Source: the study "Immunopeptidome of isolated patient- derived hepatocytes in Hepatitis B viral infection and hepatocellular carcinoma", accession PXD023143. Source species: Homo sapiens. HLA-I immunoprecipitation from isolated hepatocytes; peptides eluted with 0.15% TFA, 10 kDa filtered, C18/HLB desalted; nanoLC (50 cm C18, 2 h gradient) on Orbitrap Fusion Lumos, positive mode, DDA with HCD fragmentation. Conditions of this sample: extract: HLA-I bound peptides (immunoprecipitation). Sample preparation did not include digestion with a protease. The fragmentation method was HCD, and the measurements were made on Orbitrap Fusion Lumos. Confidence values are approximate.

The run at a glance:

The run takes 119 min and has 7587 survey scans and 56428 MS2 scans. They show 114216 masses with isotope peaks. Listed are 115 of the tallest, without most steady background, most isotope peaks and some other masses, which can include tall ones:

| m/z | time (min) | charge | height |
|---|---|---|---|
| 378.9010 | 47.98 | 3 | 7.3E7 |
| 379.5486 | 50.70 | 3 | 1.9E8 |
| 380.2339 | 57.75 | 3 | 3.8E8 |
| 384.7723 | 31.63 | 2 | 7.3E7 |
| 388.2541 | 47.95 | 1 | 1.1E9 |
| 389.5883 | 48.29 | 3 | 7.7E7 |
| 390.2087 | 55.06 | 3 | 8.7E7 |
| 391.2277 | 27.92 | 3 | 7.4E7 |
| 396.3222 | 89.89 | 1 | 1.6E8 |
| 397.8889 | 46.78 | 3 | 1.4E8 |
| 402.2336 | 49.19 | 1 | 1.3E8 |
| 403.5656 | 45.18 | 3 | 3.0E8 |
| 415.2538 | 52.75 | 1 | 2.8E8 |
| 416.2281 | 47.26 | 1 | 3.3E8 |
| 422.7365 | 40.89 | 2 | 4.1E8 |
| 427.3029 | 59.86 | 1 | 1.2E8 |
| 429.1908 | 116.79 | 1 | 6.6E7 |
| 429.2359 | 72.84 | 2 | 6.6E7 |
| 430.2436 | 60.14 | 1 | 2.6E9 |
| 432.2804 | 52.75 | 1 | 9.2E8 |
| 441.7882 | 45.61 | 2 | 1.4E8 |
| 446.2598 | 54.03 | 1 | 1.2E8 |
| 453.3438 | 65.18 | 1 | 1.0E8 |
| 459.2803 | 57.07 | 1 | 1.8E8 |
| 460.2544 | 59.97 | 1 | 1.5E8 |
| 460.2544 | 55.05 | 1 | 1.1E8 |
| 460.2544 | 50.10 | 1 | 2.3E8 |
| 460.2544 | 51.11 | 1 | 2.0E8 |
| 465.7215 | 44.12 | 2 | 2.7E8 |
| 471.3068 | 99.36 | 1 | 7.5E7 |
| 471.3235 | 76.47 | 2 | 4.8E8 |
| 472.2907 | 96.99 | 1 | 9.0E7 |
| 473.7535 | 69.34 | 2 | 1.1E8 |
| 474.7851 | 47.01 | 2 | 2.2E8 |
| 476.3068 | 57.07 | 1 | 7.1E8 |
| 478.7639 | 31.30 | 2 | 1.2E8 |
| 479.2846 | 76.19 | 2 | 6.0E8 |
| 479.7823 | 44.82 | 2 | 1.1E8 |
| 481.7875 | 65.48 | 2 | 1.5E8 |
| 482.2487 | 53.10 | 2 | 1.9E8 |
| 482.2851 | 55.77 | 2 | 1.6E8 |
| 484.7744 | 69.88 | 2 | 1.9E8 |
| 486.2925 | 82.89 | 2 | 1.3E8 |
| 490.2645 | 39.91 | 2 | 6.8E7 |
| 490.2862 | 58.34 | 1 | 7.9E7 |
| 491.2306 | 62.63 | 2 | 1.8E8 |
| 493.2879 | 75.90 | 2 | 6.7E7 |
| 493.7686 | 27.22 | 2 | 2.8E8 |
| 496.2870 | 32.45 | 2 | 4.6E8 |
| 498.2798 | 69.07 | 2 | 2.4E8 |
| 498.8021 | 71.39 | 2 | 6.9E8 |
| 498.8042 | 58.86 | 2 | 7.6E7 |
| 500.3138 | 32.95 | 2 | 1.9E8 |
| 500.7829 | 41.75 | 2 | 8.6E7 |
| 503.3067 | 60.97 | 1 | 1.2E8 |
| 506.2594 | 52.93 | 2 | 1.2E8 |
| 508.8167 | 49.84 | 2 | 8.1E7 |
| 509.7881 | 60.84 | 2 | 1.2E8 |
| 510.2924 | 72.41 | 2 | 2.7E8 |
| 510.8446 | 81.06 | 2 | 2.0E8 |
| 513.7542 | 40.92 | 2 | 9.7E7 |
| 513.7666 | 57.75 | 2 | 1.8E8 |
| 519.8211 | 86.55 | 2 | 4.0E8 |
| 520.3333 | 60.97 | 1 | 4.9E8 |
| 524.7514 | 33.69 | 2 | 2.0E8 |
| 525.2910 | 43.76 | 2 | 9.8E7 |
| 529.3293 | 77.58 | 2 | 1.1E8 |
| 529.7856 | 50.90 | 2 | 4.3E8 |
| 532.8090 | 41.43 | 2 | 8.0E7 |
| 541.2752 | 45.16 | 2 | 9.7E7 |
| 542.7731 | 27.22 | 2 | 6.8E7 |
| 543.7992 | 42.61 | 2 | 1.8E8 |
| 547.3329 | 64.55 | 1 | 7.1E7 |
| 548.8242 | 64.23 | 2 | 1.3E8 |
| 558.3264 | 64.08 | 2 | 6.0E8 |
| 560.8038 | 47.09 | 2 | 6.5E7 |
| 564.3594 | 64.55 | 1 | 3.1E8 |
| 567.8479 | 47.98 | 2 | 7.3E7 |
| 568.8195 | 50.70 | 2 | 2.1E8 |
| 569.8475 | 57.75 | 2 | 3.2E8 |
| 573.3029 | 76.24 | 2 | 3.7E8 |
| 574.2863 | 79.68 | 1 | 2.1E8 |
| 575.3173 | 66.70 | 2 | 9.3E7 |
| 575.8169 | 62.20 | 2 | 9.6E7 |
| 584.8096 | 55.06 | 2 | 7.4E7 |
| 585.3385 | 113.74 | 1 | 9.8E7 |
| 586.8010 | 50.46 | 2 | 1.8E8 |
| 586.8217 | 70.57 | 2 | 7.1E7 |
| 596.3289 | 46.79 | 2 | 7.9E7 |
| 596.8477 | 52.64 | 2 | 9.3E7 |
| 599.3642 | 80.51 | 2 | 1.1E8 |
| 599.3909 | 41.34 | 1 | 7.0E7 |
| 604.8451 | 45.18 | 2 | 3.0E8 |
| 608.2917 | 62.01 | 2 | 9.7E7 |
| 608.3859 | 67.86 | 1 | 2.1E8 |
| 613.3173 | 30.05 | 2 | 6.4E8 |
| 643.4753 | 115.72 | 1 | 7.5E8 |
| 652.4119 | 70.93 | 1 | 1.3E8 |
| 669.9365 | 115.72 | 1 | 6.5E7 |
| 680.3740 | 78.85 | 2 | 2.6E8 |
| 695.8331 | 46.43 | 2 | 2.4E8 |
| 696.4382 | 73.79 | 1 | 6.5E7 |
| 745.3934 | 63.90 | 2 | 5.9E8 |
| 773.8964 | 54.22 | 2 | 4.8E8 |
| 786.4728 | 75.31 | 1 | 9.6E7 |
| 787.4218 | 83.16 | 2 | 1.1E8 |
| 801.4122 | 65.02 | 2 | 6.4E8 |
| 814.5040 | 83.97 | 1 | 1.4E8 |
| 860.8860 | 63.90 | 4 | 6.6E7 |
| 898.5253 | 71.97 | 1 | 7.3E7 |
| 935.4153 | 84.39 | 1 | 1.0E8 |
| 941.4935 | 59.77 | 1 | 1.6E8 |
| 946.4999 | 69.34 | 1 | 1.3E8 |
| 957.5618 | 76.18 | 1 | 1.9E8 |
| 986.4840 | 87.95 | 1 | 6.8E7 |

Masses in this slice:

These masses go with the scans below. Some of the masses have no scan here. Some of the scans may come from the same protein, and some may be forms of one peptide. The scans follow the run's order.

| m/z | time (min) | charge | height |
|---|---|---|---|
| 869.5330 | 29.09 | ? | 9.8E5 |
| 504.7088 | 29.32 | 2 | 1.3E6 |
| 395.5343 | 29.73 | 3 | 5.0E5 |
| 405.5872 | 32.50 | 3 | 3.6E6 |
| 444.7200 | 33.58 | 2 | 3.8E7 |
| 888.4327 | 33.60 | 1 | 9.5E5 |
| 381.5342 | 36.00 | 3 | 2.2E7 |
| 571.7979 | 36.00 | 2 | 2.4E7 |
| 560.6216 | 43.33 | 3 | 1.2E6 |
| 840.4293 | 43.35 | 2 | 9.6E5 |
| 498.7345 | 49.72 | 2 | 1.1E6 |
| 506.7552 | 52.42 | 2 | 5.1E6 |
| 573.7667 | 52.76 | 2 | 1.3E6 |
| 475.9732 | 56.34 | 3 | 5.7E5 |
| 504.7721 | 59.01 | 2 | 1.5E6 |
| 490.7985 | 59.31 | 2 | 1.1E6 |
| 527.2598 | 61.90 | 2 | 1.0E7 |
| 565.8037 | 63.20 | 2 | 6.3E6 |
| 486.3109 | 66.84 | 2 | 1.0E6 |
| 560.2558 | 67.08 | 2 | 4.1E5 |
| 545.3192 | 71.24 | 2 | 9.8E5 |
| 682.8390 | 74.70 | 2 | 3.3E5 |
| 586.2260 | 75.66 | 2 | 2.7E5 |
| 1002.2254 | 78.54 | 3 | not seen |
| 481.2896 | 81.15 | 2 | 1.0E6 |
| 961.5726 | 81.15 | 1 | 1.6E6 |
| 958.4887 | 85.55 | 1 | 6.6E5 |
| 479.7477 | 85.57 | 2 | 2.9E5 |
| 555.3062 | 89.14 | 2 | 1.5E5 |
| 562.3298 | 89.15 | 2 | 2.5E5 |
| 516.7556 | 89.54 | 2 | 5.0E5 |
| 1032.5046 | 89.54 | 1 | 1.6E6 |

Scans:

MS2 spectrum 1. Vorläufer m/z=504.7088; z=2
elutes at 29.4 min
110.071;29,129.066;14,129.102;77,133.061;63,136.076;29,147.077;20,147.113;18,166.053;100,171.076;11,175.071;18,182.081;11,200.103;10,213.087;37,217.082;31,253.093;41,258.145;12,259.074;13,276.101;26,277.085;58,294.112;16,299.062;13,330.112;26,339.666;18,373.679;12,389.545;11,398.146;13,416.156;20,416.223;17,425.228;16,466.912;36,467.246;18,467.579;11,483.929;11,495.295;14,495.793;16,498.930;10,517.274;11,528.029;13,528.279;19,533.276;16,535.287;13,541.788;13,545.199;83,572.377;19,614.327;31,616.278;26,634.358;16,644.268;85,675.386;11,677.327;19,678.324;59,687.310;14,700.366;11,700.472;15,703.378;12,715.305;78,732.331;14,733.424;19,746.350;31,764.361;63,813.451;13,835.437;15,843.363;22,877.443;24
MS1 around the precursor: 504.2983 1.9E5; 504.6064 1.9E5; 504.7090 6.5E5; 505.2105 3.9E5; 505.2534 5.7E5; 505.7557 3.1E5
Peak annotations:
ion	m/z
y1 +M[+15.9949]	166.053
y2 +Q	294.112
b2 +HD	253.093
b3 +Y	416.156
b4 +E	545.199
b5 +V	644.268
b6 +A	715.305
b7 +Q	843.363
y2-18	276.101
y2-17	277.085
b3-18	398.146
a6	687.310
Imm-H	110.071
Imm-Y	136.076
Match: HDYEVAQM[+15.9949] [99%]
Protein: Pogo transposable element with KRAB domain (POGK, Q9P215)

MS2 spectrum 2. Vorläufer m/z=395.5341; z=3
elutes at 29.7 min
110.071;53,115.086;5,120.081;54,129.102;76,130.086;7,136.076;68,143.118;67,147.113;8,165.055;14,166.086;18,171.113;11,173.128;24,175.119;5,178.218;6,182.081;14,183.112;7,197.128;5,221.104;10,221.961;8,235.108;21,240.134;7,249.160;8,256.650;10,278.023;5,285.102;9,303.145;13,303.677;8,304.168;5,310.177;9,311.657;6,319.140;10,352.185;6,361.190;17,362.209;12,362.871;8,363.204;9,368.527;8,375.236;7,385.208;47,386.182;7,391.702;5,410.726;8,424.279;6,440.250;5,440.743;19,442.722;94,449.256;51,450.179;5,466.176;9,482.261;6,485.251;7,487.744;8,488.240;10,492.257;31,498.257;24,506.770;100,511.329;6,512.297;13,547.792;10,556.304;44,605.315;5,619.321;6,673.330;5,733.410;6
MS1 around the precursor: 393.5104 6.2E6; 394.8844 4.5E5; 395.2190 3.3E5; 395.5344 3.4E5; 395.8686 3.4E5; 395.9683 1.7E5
Peak annotations:
ion	m/z
y1 +F	166.086
y2 +H	303.145
y3 +M[+15.9949]	450.179
y3-64	386.182
y4-64	485.251
b2-17	240.134
b2-18^2	120.081
b4-17	482.261
b5-17	619.321
Imm-H	110.071
Match: KQLEHVM[+15.9949]HF [90%]
Protein: Transcription intermediary factor 1-alpha (TRIM24, O15164)

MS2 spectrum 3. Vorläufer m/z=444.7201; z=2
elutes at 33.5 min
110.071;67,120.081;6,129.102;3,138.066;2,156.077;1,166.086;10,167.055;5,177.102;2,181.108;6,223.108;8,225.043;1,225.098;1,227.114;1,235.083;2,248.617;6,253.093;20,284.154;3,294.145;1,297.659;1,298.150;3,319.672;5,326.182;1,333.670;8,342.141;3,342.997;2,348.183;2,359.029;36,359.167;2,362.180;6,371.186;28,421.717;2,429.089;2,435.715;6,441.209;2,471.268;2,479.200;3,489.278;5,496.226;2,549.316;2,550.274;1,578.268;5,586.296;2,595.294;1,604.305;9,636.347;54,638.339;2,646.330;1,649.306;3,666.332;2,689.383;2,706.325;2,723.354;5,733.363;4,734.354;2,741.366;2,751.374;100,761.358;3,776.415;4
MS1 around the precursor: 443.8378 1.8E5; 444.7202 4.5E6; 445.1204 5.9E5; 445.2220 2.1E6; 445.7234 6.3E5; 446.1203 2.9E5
Peak annotations:
ion	m/z
y1 +F	166.086
y2 +G	223.108
y3 +A	294.145
y5 +RV	549.316
y6 +S	636.347
y7 +D	751.374
b2 +HD	253.093
b4 +SR	496.226
b4^2	248.617
b5 +V	595.294
b5^2	298.150
b6 +A	666.332
b6^2	333.670
b7 +G	723.354
b7^2	362.180
y7-18	733.363
y7-17	734.354
b2-18	235.083
b4-17	479.200
b5-17	578.268
b6-17	649.306
b7-17	706.325
a2	225.098
a6	638.339
precursor-18^2	435.715
int(DSR)	359.167
Imm-H	110.071
Imm-F	120.081
Match: HDSRVAGF [99%]
Protein: Torsin-1A-interacting protein 2, isoform IFRG15 (TOR1AIP2, Q9H496)

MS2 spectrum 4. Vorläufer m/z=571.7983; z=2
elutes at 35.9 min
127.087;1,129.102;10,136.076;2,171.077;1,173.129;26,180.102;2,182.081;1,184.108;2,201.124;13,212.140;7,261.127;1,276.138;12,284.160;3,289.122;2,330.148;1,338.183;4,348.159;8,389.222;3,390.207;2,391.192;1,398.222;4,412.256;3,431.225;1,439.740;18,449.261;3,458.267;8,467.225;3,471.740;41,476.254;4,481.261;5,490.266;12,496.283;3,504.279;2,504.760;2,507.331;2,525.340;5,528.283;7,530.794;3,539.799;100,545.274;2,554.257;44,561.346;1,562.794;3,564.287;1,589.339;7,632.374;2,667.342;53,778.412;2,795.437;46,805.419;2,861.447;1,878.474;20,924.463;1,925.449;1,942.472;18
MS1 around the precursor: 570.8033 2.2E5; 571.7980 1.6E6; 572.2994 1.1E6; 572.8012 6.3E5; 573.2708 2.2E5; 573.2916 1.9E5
Peak annotations:
ion	m/z
y1 +Y	182.081
y2 +R	338.183
y3 +E	467.225
y4 +S	554.257
y5 +I	667.342
y6 +K	795.437
y6^2	398.222
y7 +M[+15.9949]	942.472
y7^2	471.740
y8^2 +L	528.283
b2 +SL	201.124
b3 +M[+15.9949]	348.159
b4 +K	476.254
b5 +I	589.339
b7 +SE	805.419
b8^2 +R	481.261
y6-17	778.412
y7-64	878.474
y7-18	924.463
y7-17	925.449
y7-64^2	439.740
y8-64^2	496.283
b3-64	284.160
b3-18	330.148
b4-64	412.256
b5-64	525.340
a2	173.129
a5	561.346
precursor-64^2	539.799
precursor-18^2	562.794
int(LM[+15.9949])	261.127
int(M[+15.9949]K)	276.138
int(LM[+15.9949]K)	389.222
Imm-Y	136.076
Match: SLM[+15.9949]KISERY [99%]
Protein: Cytochrome P450 2A13 (CYP2A13, Q16696) (or a close relative)

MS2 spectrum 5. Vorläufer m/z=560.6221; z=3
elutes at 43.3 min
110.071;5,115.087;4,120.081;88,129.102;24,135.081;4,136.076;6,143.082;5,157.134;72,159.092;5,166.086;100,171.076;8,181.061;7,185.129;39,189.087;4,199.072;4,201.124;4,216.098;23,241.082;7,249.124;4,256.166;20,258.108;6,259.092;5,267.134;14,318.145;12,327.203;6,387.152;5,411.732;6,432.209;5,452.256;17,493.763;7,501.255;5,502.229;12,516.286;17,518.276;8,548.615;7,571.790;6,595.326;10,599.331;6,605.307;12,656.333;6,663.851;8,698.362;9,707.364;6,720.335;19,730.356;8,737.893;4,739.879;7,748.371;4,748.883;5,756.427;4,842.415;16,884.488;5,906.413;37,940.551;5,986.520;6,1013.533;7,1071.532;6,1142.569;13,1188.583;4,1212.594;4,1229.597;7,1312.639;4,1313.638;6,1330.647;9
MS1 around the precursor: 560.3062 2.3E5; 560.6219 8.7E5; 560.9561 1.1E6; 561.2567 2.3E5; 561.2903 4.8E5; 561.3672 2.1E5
Peak annotations:
ion	m/z
y1 +F	166.086
y2 +T	267.134
y13^2	748.371
b2 +AI	185.129
b3 +A	256.166
b4 +A	327.203
b9	940.551
b11^2 +QE	599.331
b12^2 +E	663.851
b13^2 +S	707.364
y2-18	249.124
b13-18^2	698.362
b14-18^2	748.883
a2	157.134
int(AA-28)	115.087
int(AA)	143.082
int(ST-18)	171.076
int(ST)	189.087
int(EE-18)	241.082
int(QE)	258.108
int(EE)	259.092
int(QEE)	387.152
Imm-F	120.081
Match: AIAAKEKDIQEESTF [99%]
Protein: Leucine-rich PPR motif-containing protein, mitochondrial (LRPPRC, P42704)

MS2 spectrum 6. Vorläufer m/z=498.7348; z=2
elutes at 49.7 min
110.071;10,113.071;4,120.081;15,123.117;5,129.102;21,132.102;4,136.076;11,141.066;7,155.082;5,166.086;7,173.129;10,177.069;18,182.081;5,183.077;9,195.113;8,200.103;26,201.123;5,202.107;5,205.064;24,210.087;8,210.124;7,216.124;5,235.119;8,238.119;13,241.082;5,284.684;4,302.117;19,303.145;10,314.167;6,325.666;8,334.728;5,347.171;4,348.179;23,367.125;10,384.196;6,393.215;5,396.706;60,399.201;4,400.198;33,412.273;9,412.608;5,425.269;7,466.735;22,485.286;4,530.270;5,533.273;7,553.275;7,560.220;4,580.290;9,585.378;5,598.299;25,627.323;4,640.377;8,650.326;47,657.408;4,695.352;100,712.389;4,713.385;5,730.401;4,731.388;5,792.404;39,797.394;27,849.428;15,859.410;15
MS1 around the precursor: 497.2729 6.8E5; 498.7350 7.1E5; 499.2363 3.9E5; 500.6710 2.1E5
Peak annotations:
ion	m/z
y1 +F	166.086
y2 +H	303.145
y3 +P	400.198
y5 +PT	598.299
y6 +P	695.352
y6^2	348.179
y7 +P	792.404
y7^2	396.706
y8 +G	849.428
b2 +M[+15.9949]G	205.064
b3 +P	302.117
y5-18	580.290
b2-64	141.066
b3-64	238.119
b6-64	533.273
a2	177.069
precursor-64^2	466.735
int(GP)	155.082
int(PP)	195.113
int(PH)	235.119
int(PPPT)	393.215
int(PPTPH)	530.270
int(PPPTPH)	627.323
Imm-H	110.071
Imm-F	120.081
Match: M[+15.9949]GPPPTPHF [99%]
Protein: SWI/SNF complex subunit SMARCC1 (SMARCC1, Q92922)

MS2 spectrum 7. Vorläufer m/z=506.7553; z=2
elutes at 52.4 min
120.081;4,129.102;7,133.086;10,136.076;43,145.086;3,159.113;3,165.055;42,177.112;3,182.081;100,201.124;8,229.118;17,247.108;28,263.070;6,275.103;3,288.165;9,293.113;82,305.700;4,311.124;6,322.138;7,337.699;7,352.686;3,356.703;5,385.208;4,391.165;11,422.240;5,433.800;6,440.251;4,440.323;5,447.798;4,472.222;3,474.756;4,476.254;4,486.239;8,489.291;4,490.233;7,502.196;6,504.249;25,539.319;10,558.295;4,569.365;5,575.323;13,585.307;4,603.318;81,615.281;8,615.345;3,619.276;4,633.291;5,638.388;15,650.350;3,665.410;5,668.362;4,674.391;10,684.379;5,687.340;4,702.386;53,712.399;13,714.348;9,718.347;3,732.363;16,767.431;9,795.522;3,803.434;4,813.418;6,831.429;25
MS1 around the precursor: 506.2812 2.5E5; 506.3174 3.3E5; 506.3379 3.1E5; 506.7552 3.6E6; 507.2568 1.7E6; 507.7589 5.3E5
Peak annotations:
ion	m/z
y1 +Y	182.081
y2 +E	311.124
b2 +M[+15.9949]D	263.070
b3 +K	391.165
b4 +L	504.249
b5 +V	603.318
b6 +V	702.386
b7 +E	831.429
y2-18	293.113
b4-64	440.251
b4-18	486.239
b5-64	539.319
b5-18	585.307
b6-64	638.388
b6-18	684.379
b7-64	767.431
b7-18	813.418
a4	476.254
a5	575.323
a6	674.391
a7	803.434
precursor-64^2	474.756
int(VE-28)	201.124
int(VE)	229.118
int(KLVV)	440.323
Imm-Y	136.076
Match: M[+15.9949]DKLVVEY [99%]
Protein: Monoacylglycerol lipase ABHD2 (ABHD2, P08910)

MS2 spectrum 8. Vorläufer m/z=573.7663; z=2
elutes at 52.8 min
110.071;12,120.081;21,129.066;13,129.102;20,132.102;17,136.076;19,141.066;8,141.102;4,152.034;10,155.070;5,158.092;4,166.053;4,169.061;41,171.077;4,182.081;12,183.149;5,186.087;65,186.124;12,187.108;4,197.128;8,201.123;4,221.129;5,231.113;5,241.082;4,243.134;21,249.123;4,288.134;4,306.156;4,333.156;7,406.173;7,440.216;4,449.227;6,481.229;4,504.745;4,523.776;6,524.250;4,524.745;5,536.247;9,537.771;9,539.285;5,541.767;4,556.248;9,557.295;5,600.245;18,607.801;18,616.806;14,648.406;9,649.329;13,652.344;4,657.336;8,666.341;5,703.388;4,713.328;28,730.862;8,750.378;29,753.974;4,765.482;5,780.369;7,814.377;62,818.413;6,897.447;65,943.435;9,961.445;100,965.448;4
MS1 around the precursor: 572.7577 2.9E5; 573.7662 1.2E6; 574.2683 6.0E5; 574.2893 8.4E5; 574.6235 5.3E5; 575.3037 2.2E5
Peak annotations:
ion	m/z
y1 +Y	182.081
y4 +RDM[+15.9949]	600.245
y5 +L	713.328
y6 +T	814.377
y7 +F	961.445
y7^2	481.229
b2 +GQ	186.087
b3 +F	333.156
b6 +TLR	703.388
b7 +D	818.413
b8 +M[+15.9949]	965.448
y5-64	649.329
y6-64	750.378
y7-64	897.447
y7-18	943.435
y7-64^2	449.227
y8-18^2	536.247
b2-17	169.061
a2	158.092
precursor-64^2	541.767
int(FT-28)	221.129
int(FT-18)	231.113
int(FT)	249.123
Imm-F	120.081
Imm-Y	136.076
Match: GQFTLRDM[+15.9949]Y [99%]
Protein: Signal recognition particle subunit SRP54 (SRP54, P61011)

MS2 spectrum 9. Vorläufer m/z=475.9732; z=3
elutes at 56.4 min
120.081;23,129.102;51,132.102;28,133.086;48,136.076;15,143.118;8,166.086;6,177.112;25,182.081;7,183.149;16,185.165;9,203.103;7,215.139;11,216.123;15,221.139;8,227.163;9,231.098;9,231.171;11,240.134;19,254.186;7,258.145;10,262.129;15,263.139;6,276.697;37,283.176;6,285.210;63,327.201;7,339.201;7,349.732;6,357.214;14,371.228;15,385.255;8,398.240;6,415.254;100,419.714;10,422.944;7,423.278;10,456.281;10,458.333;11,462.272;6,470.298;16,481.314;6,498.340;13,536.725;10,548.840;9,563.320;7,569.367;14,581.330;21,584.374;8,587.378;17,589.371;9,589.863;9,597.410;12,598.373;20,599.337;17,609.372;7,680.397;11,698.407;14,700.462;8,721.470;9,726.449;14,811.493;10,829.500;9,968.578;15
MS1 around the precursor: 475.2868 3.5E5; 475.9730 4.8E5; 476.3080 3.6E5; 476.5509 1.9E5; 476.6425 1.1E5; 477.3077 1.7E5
Peak annotations:
ion	m/z
y1 +L	132.102
y2 +V	231.171
y4 +KV	458.333
y5 +E	587.378
y6 +I	700.462
y7 +E	829.500
y7^2	415.254
b2^2 +KK	129.102
b3 +Q	385.255
b4 +L	498.340
b5 +V	597.410
b6 +E	726.449
b8 +IE	968.578
b9^2 +K	548.840
b10^2 +V	598.373
y5-18	569.367
y7-18	811.493
y8-17^2	456.281
b4-17	481.314
b10-18^2	589.371
b10-17^2	589.863
precursor-17^3	470.298
int(EK-18)	240.134
int(EK)	258.145
int(EKV-18)	339.201
int(EKV)	357.214
int(IEK)	371.228
Match: KKQLVEIEKVVL [99%]
Protein: Haptoglobin-related protein (HPR, P00739) (or a close relative)

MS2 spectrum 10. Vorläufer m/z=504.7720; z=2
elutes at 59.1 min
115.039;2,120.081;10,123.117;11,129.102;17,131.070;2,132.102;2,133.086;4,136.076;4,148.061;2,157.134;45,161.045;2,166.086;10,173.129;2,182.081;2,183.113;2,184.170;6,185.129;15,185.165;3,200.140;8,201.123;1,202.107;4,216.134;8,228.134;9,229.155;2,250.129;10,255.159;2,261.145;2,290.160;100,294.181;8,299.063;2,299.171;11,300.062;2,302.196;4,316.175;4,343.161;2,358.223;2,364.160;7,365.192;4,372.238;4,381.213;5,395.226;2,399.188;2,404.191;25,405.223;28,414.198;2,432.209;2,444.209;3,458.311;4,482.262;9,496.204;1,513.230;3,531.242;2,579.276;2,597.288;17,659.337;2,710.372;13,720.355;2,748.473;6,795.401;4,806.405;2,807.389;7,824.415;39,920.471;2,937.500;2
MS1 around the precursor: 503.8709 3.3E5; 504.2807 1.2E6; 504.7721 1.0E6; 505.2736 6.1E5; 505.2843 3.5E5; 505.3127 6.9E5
Peak annotations:
ion	m/z
y1 +F	166.086
y2 +K	294.181
y3 +S	381.213
y4 +T	482.262
y5 +D	597.288
y6 +L	710.372
y7 +N	824.415
y8 +L	937.500
b2 +AL	185.129
b3 +N	299.171
y5-18	579.276
y7-18	806.405
y7-17	807.389
y8-17	920.471
b4-17	395.226
a2	157.134
int(LN-28)	200.140
int(SK)	216.134
int(LN)	228.134
int(NLD)	343.161
int(DTSK)	432.209
int(NLDT)	444.209
Imm-F	120.081
Match: ALNLDTSKF [99%]
Protein: Neuroblast differentiation-associated protein AHNAK (AHNAK, Q09666)

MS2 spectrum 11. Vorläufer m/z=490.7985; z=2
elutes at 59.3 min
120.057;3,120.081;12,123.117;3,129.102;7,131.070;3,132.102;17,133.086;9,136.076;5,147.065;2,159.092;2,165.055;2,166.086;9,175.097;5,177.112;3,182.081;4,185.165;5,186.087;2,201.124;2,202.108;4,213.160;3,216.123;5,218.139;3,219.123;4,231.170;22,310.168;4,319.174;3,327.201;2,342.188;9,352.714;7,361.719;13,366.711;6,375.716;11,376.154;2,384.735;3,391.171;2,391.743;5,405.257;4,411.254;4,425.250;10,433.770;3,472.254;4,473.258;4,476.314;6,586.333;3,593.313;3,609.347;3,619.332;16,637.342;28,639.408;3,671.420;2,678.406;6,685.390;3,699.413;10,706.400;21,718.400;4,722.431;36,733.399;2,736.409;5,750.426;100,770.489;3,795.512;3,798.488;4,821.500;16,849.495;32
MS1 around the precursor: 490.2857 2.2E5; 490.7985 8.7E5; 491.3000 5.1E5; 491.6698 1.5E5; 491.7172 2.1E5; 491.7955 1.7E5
Peak annotations:
ion	m/z
y1 +L	132.102
y2 +V	231.170
y6	639.408
y7 +R	795.512
b2 +GQ	186.087
b3 +R	342.188
b6 +PPT	637.342
b6^2	319.174
b7 +I	750.426
b7^2	375.716
b8 +V	849.495
b8^2	425.250
y2-18	213.160
b6-18	619.332
b6-18^2	310.168
b7-17	733.399
b7-18^2	366.711
a6	609.347
a7	722.431
a8	821.500
Match: GQRPPTIVL [99%]
Protein: E3 ubiquitin-protein ligase RLIM (RLIM, Q9NVW2)

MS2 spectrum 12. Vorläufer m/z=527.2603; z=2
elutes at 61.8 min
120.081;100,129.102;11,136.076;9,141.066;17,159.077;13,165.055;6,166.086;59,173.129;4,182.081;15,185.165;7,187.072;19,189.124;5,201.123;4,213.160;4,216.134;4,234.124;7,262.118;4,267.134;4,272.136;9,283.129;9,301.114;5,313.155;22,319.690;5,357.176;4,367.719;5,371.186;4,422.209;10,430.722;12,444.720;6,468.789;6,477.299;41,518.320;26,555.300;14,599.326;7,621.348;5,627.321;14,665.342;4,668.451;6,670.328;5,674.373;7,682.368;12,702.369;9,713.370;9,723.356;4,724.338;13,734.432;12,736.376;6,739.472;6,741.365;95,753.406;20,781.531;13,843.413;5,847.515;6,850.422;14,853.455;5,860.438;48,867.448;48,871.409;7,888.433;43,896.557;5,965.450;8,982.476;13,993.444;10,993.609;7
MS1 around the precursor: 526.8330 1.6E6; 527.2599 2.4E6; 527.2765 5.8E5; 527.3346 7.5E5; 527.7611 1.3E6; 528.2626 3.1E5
Peak annotations:
ion	m/z
y1 +F	166.086
y2 +F	313.155
y5 +RVN	682.368
y6 +A	753.406
y7 +N	867.448
y8 +D	982.476
b2 +AD	187.072
b3 +N	301.114
b6 +ARV	627.321
b7 +N	741.365
b7^2	371.186
b8 +F	888.433
b8^2	444.720
y5-17	665.342
y6-17	736.376
y7-17	850.422
y8-17	965.450
b7-18	723.356
b7-17	724.338
b8-17	871.409
a2	159.077
a6	599.326
a7	713.370
a8	860.438
int(NF-28)	234.124
int(NF)	262.118
Imm-F	120.081
Match: ADNARVNFF [99%]
Protein: Pre-mRNA-splicing factor ATP-dependent RNA helicase DHX16 (DHX16, O60231)

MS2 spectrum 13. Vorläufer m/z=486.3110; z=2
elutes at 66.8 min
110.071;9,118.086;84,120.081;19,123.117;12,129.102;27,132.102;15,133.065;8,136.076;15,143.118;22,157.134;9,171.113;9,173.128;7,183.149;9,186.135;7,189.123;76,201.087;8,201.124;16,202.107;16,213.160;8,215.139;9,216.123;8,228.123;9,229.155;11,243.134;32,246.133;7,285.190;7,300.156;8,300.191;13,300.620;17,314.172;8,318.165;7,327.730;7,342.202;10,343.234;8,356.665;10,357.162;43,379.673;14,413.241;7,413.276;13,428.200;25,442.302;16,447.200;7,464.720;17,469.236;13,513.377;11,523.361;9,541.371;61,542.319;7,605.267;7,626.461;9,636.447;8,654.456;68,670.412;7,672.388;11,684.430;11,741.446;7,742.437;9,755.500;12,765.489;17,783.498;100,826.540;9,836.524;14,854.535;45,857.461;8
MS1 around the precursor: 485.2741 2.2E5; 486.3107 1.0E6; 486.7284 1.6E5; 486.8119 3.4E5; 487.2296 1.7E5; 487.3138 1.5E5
Peak annotations:
ion	m/z
y1 +V	118.086
y2 +A	189.123
y3 +E	318.165
b3 +KLT	343.234
b4 +V	442.302
b5 +V	541.371
b6 +L	654.456
b6^2	327.730
b7 +E	783.498
b8 +A	854.535
y2-18	171.113
y3-18	300.156
y4-18	413.241
b5-18	523.361
b6-18	636.447
b7-18	765.489
b8-18	836.524
a5	513.377
a6	626.461
a7	755.500
a8	826.540
int(TV-28)	173.128
int(EA)	201.087
int(TV)	201.124
int(VL)	213.160
int(LT)	215.139
int(LE)	243.134
int(TVV)	300.191
int(LEA)	314.172
int(VLE)	342.202
int(LTVV)	413.276
Match: KLTVVLEAV [99%]
Protein: Gamma-parvin (PARVG, Q9HBI0)

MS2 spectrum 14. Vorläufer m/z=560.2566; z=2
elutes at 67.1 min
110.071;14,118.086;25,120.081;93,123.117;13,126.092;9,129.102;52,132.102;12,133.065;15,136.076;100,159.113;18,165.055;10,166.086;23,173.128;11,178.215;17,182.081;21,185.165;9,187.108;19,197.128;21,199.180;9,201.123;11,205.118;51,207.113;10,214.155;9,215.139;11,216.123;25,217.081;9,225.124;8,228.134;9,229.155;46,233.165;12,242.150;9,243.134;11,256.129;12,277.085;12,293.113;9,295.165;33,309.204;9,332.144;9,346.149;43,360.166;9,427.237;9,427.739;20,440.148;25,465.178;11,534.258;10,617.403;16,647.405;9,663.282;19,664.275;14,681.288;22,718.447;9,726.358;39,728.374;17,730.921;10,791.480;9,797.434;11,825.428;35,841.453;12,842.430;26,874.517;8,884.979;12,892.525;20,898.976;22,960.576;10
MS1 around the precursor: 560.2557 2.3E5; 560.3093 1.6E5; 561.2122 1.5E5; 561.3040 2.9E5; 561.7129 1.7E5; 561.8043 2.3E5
Peak annotations:
ion	m/z
y1 +V	118.086
y2 +S	205.118
b2 +QL	242.150
b4 +YE	534.258
b5 +M[+15.9949]	681.288
y2-18	187.108
b2-17	225.124
b5-18	663.282
a2	214.155
int(YEM[+15.9949])	440.148
Imm-F	120.081
Imm-Y	136.076
Match: QLYEM[+15.9949]FSSV [99%]
Protein: Cytochrome P450 2A13 (CYP2A13, Q16696) (or a close relative)

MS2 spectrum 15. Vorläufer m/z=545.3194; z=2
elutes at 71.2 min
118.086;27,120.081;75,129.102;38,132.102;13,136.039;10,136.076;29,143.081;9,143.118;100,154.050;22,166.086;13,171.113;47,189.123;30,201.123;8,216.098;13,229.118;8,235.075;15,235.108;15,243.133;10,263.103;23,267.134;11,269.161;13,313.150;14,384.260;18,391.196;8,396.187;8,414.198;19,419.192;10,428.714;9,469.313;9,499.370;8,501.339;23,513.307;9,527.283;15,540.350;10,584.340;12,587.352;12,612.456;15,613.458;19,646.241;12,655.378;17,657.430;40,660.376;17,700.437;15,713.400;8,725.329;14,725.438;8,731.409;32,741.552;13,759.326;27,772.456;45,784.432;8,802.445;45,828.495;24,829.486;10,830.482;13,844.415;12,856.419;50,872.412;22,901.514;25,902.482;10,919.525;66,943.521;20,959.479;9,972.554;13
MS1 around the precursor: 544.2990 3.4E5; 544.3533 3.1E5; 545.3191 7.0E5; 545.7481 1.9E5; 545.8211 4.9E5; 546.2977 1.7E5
Peak annotations:
ion	m/z
y1 +V	118.086
y2 +A	189.123
y5 +KLA	501.339
y7 +GV	657.430
y8 +D	772.456
y9 +F	919.525
b2 +AV	171.113
b8	830.482
b9 +A	901.514
b10 +A	972.554
a2	143.118
int(KLAA)	384.260
int(VFDG)	419.192
Imm-F	120.081
Match: AVFDGVKLAAV [99%]
Protein: Monoacylglycerol lipase ABHD2 (ABHD2, P08910)

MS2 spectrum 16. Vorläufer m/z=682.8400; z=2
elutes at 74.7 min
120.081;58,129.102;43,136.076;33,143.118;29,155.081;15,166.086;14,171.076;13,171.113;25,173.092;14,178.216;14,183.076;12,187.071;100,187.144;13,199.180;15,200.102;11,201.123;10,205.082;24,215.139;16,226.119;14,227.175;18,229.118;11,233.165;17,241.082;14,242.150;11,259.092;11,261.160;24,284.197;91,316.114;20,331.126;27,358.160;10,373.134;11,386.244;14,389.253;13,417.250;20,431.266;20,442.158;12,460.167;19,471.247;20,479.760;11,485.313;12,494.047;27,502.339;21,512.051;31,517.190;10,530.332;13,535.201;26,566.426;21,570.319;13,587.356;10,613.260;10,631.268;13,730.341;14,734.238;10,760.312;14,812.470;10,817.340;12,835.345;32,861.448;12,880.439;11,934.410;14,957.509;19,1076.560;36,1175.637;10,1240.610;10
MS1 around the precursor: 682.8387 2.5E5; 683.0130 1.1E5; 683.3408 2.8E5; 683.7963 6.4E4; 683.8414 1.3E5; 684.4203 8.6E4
Peak annotations: none
Match: no peptide assigned

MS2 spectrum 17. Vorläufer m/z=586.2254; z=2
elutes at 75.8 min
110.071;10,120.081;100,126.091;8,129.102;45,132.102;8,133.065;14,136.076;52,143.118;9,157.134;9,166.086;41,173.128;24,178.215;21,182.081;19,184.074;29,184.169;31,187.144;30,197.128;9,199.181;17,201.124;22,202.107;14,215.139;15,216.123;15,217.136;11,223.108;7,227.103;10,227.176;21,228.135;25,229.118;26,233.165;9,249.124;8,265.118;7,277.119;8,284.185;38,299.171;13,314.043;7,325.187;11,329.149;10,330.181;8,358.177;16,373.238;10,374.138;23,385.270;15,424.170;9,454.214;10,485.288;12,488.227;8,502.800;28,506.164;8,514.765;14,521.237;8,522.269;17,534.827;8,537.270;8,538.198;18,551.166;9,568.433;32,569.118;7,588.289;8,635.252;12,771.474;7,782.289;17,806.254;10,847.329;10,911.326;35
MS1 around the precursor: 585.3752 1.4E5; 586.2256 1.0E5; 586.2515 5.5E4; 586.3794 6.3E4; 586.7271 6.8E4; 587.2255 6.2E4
Peak annotations: none
Match: no peptide assigned

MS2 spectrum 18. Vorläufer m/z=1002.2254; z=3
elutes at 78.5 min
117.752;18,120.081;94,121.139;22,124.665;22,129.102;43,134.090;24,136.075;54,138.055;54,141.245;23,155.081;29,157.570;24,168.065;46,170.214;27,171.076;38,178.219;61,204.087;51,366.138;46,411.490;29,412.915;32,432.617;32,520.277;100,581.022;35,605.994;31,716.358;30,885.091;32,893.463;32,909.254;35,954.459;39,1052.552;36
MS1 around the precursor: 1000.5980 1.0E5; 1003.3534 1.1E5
Peak annotations: none
Match: unassigned

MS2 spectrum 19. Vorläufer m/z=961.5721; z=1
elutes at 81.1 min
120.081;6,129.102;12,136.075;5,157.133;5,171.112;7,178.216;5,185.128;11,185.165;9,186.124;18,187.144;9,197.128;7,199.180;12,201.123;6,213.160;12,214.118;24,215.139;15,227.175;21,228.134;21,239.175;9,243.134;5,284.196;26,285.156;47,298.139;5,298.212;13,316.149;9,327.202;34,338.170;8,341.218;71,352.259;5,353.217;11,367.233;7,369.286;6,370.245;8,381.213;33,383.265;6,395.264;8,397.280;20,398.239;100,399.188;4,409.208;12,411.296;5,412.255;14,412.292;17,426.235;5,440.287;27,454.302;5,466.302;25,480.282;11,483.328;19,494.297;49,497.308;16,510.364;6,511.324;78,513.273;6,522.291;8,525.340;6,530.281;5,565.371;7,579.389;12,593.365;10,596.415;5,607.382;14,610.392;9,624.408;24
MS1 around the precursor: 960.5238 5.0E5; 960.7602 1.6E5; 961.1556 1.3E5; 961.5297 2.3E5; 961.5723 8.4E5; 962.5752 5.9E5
Peak annotations:
ion	m/z
y3 +VGY	338.170
y5 +AI	522.291
b2 +IL	227.175
b3 +N	341.218
b4 +V	440.287
b5 +A	511.324
b6 +I	624.408
b5-17	494.297
b6-17	607.382
a2	199.180
a4	412.292
a5	483.328
a6	596.415
int(VAI)	284.196
int(NVA)	285.156
int(LNV)	327.202
int(VAIV)	383.265
int(LNVA)	398.239
Imm-Y	136.075
Match: ILNVAIVGY [99%]
Protein: Riboflavin kinase (RFK, Q969G6)

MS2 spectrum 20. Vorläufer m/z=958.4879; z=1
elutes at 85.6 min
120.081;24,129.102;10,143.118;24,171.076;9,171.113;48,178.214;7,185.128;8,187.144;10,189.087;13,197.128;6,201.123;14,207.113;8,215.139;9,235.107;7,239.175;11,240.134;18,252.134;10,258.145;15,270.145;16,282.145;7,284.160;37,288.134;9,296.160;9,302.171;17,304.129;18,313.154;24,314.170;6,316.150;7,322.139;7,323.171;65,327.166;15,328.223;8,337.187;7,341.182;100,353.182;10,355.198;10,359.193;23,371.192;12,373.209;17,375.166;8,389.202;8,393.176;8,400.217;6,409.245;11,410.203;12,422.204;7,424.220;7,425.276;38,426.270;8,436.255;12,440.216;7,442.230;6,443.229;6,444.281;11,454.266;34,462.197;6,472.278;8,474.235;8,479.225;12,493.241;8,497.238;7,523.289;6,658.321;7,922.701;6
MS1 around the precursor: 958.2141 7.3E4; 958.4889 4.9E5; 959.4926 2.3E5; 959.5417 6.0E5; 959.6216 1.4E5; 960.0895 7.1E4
Peak annotations:
ion	m/z
y2 +FF	313.154
b2 +AV	171.113
b3 +S	258.145
b4 +T	359.193
b5 +I	472.278
b4-18	341.182
b5-18	454.266
a2	143.118
a5	444.281
int(STI-18)	284.160
int(STI)	302.171
int(SSF-18)	304.129
int(SSF)	322.139
int(STIS)	389.202
Imm-F	120.081
Match: AVSTISSFF [98%]
Protein: Low affinity immunoglobulin gamma Fc region receptor III-A (FCGR3A, P08637)

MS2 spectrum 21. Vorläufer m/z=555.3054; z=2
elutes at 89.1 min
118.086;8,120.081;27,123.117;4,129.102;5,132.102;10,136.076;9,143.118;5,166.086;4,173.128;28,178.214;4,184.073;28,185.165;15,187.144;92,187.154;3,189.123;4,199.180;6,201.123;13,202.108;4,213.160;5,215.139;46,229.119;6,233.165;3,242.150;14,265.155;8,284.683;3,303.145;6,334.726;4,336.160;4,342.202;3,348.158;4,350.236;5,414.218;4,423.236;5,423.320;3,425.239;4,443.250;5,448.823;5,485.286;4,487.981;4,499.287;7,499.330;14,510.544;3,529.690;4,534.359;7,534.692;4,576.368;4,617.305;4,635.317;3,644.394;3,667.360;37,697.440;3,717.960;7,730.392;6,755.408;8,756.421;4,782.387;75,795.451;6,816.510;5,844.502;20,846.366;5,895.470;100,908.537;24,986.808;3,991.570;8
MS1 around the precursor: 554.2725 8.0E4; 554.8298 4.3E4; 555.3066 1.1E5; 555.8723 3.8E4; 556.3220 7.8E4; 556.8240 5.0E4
Peak annotations:
ion	m/z
y1 +F	166.086
y3 +TR	423.236
y5 +IM	667.360
y6 +D	782.387
y7 +I	895.470
b2 +TL	215.139
b4 +ID	443.250
b4-18	425.239
a2	187.144
int(ID-28)	201.123
int(ID)	229.119
int(LID)	342.202
Imm-F	120.081
Match: TLIDIMTRF [99%]
Protein: Hexokinase-1 (HK1, P19367)

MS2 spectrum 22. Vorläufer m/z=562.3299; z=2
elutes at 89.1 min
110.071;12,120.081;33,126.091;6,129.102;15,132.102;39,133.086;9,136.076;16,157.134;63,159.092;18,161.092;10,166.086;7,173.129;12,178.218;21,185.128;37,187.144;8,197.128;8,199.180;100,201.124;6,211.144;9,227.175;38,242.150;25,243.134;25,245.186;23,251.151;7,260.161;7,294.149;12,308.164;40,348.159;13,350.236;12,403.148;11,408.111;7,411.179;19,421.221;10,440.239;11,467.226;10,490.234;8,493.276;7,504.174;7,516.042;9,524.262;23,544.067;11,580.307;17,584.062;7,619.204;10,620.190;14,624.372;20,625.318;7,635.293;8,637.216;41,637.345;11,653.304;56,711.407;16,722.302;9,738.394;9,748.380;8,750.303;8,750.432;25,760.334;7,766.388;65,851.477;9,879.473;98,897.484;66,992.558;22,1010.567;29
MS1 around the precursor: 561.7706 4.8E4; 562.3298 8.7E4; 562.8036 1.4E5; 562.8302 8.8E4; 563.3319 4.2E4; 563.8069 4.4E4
Peak annotations:
ion	m/z
y1 +L	132.102
y2 +L	245.186
y5 +HLE	624.372
y6 +S	711.407
y7 +W	897.484
y8 +L	1010.567
b2 +IL	227.175
b5 +WSH	637.345
b6 +L	750.432
b7 +E	879.473
b7^2	440.239
b8 +L	992.558
a2	199.180
a7	851.477
int(WSH)	411.179
int(SHLE)	467.226
int(HLEL)	493.276
int(LWSH)	524.262
Imm-H	110.071
Imm-W	159.092
Match: ILWSHLELL [99%]
Protein: GA-binding protein alpha chain (GABPA, Q06546)

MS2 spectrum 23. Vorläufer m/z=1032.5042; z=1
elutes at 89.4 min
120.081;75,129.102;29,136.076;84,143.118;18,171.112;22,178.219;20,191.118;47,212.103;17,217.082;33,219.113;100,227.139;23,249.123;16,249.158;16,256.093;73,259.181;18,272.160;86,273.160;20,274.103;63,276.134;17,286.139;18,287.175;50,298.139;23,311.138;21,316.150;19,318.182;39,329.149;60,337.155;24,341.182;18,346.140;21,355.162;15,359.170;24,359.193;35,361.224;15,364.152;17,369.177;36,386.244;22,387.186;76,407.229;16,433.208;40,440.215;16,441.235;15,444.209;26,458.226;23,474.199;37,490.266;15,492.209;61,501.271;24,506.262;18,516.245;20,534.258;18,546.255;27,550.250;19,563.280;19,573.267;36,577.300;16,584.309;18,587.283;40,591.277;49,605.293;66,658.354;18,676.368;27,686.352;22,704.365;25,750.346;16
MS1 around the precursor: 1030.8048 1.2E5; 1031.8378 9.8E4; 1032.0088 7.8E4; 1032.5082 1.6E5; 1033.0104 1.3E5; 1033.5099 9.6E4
Peak annotations:
ion	m/z
y2 +YF	329.149
b2 +FA	219.113
b3 +V	318.182
b4 +D	433.208
b5 +T	534.258
b6 +G	591.277
b7 +L	704.365
y2-18	311.138
b5-18	516.245
b6-18	573.267
b7-18	686.352
a2	191.118
a5	506.262
a6	563.280
a7	676.368
int(DTG-18)	256.093
int(TGL)	272.160
int(DTG)	274.103
int(AVD)	286.139
int(VDT-18)	298.139
int(VDT)	316.150
int(AVDT)	387.186
Imm-F	120.081
Imm-Y	136.076
Match: FAVDTGLYF [99%]
Protein: Low affinity immunoglobulin gamma Fc region receptor III-A (FCGR3A, P08637) (or a close relative)

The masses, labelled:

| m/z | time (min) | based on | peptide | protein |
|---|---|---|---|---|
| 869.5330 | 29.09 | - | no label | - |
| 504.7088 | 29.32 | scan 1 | HDYEVAQM[+15.9949] | POGK |
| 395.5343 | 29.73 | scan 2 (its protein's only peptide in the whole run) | KQLEHVM[+15.9949]HF | TRIM24 (rests on one peptide) |
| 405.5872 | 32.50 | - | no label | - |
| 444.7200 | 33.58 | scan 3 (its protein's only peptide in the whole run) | HDSRVAGF | TOR1AIP2 (rests on one peptide) |
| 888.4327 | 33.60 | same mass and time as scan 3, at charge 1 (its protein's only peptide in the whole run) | HDSRVAGF | TOR1AIP2 (rests on one peptide) |
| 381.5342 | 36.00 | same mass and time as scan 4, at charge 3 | SLM[+15.9949]KISERY | CYP2A13 (or a close relative) |
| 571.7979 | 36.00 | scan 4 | SLM[+15.9949]KISERY | CYP2A13 (or a close relative) |
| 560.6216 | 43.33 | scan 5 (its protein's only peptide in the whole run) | AIAAKEKDIQEESTF | LRPPRC (rests on one peptide) |
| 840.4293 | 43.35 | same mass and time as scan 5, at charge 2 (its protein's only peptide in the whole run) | AIAAKEKDIQEESTF | LRPPRC (rests on one peptide) |
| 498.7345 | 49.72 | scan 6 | M[+15.9949]GPPPTPHF | SMARCC1 |
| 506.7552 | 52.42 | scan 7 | M[+15.9949]DKLVVEY | ABHD2 |
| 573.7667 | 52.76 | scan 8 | GQFTLRDM[+15.9949]Y | SRP54 |
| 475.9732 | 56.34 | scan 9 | KKQLVEIEKVVL | HPR (or a close relative) |
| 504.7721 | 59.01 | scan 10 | ALNLDTSKF | AHNAK |
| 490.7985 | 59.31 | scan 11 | GQRPPTIVL | RLIM |
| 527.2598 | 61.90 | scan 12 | ADNARVNFF | DHX16 |
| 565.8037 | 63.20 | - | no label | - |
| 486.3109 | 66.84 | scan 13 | KLTVVLEAV | PARVG |
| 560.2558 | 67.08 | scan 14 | QLYEM[+15.9949]FSSV | CYP2A13 (or a close relative) |
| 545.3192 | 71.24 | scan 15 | AVFDGVKLAAV | ABHD2 |
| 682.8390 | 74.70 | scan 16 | no label | - |
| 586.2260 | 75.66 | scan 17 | no label | - |
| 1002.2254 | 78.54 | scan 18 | no label | - |
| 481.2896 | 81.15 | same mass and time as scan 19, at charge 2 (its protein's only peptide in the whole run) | ILNVAIVGY | RFK (rests on one peptide) |
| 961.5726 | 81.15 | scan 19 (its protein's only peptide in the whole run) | ILNVAIVGY | RFK (rests on one peptide) |
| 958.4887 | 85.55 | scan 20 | AVSTISSFF | FCGR3A |
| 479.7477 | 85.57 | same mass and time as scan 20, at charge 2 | AVSTISSFF | FCGR3A |
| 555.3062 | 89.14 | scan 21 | TLIDIMTRF | HK1 |
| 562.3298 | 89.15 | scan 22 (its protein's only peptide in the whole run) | ILWSHLELL | GABPA (rests on one peptide) |
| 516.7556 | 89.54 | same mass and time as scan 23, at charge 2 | FAVDTGLYF | FCGR3A (or a close relative) |
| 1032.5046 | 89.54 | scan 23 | FAVDTGLYF | FCGR3A (or a close relative) |

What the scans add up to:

- Scans 4 and 14: 2 peptides of Cytochrome P450 2A13 (CYP2A13, Q16696). These scans cover residues 57-65 and 218-226 of its 494 residues. Each could also come from a close relative.
- Scans 7 and 15: 2 peptides of Monoacylglycerol lipase ABHD2 (ABHD2, P08910). These scans cover residues 12-22 and 393-400 of its 425 residues.
- Scans 20 and 23: 2 peptides of Low affinity immunoglobulin gamma Fc region receptor III-A (FCGR3A, P08637). These scans cover residues 195-203 and 219-227 of its 254 residues. 1 of the peptides could also come from a close relative.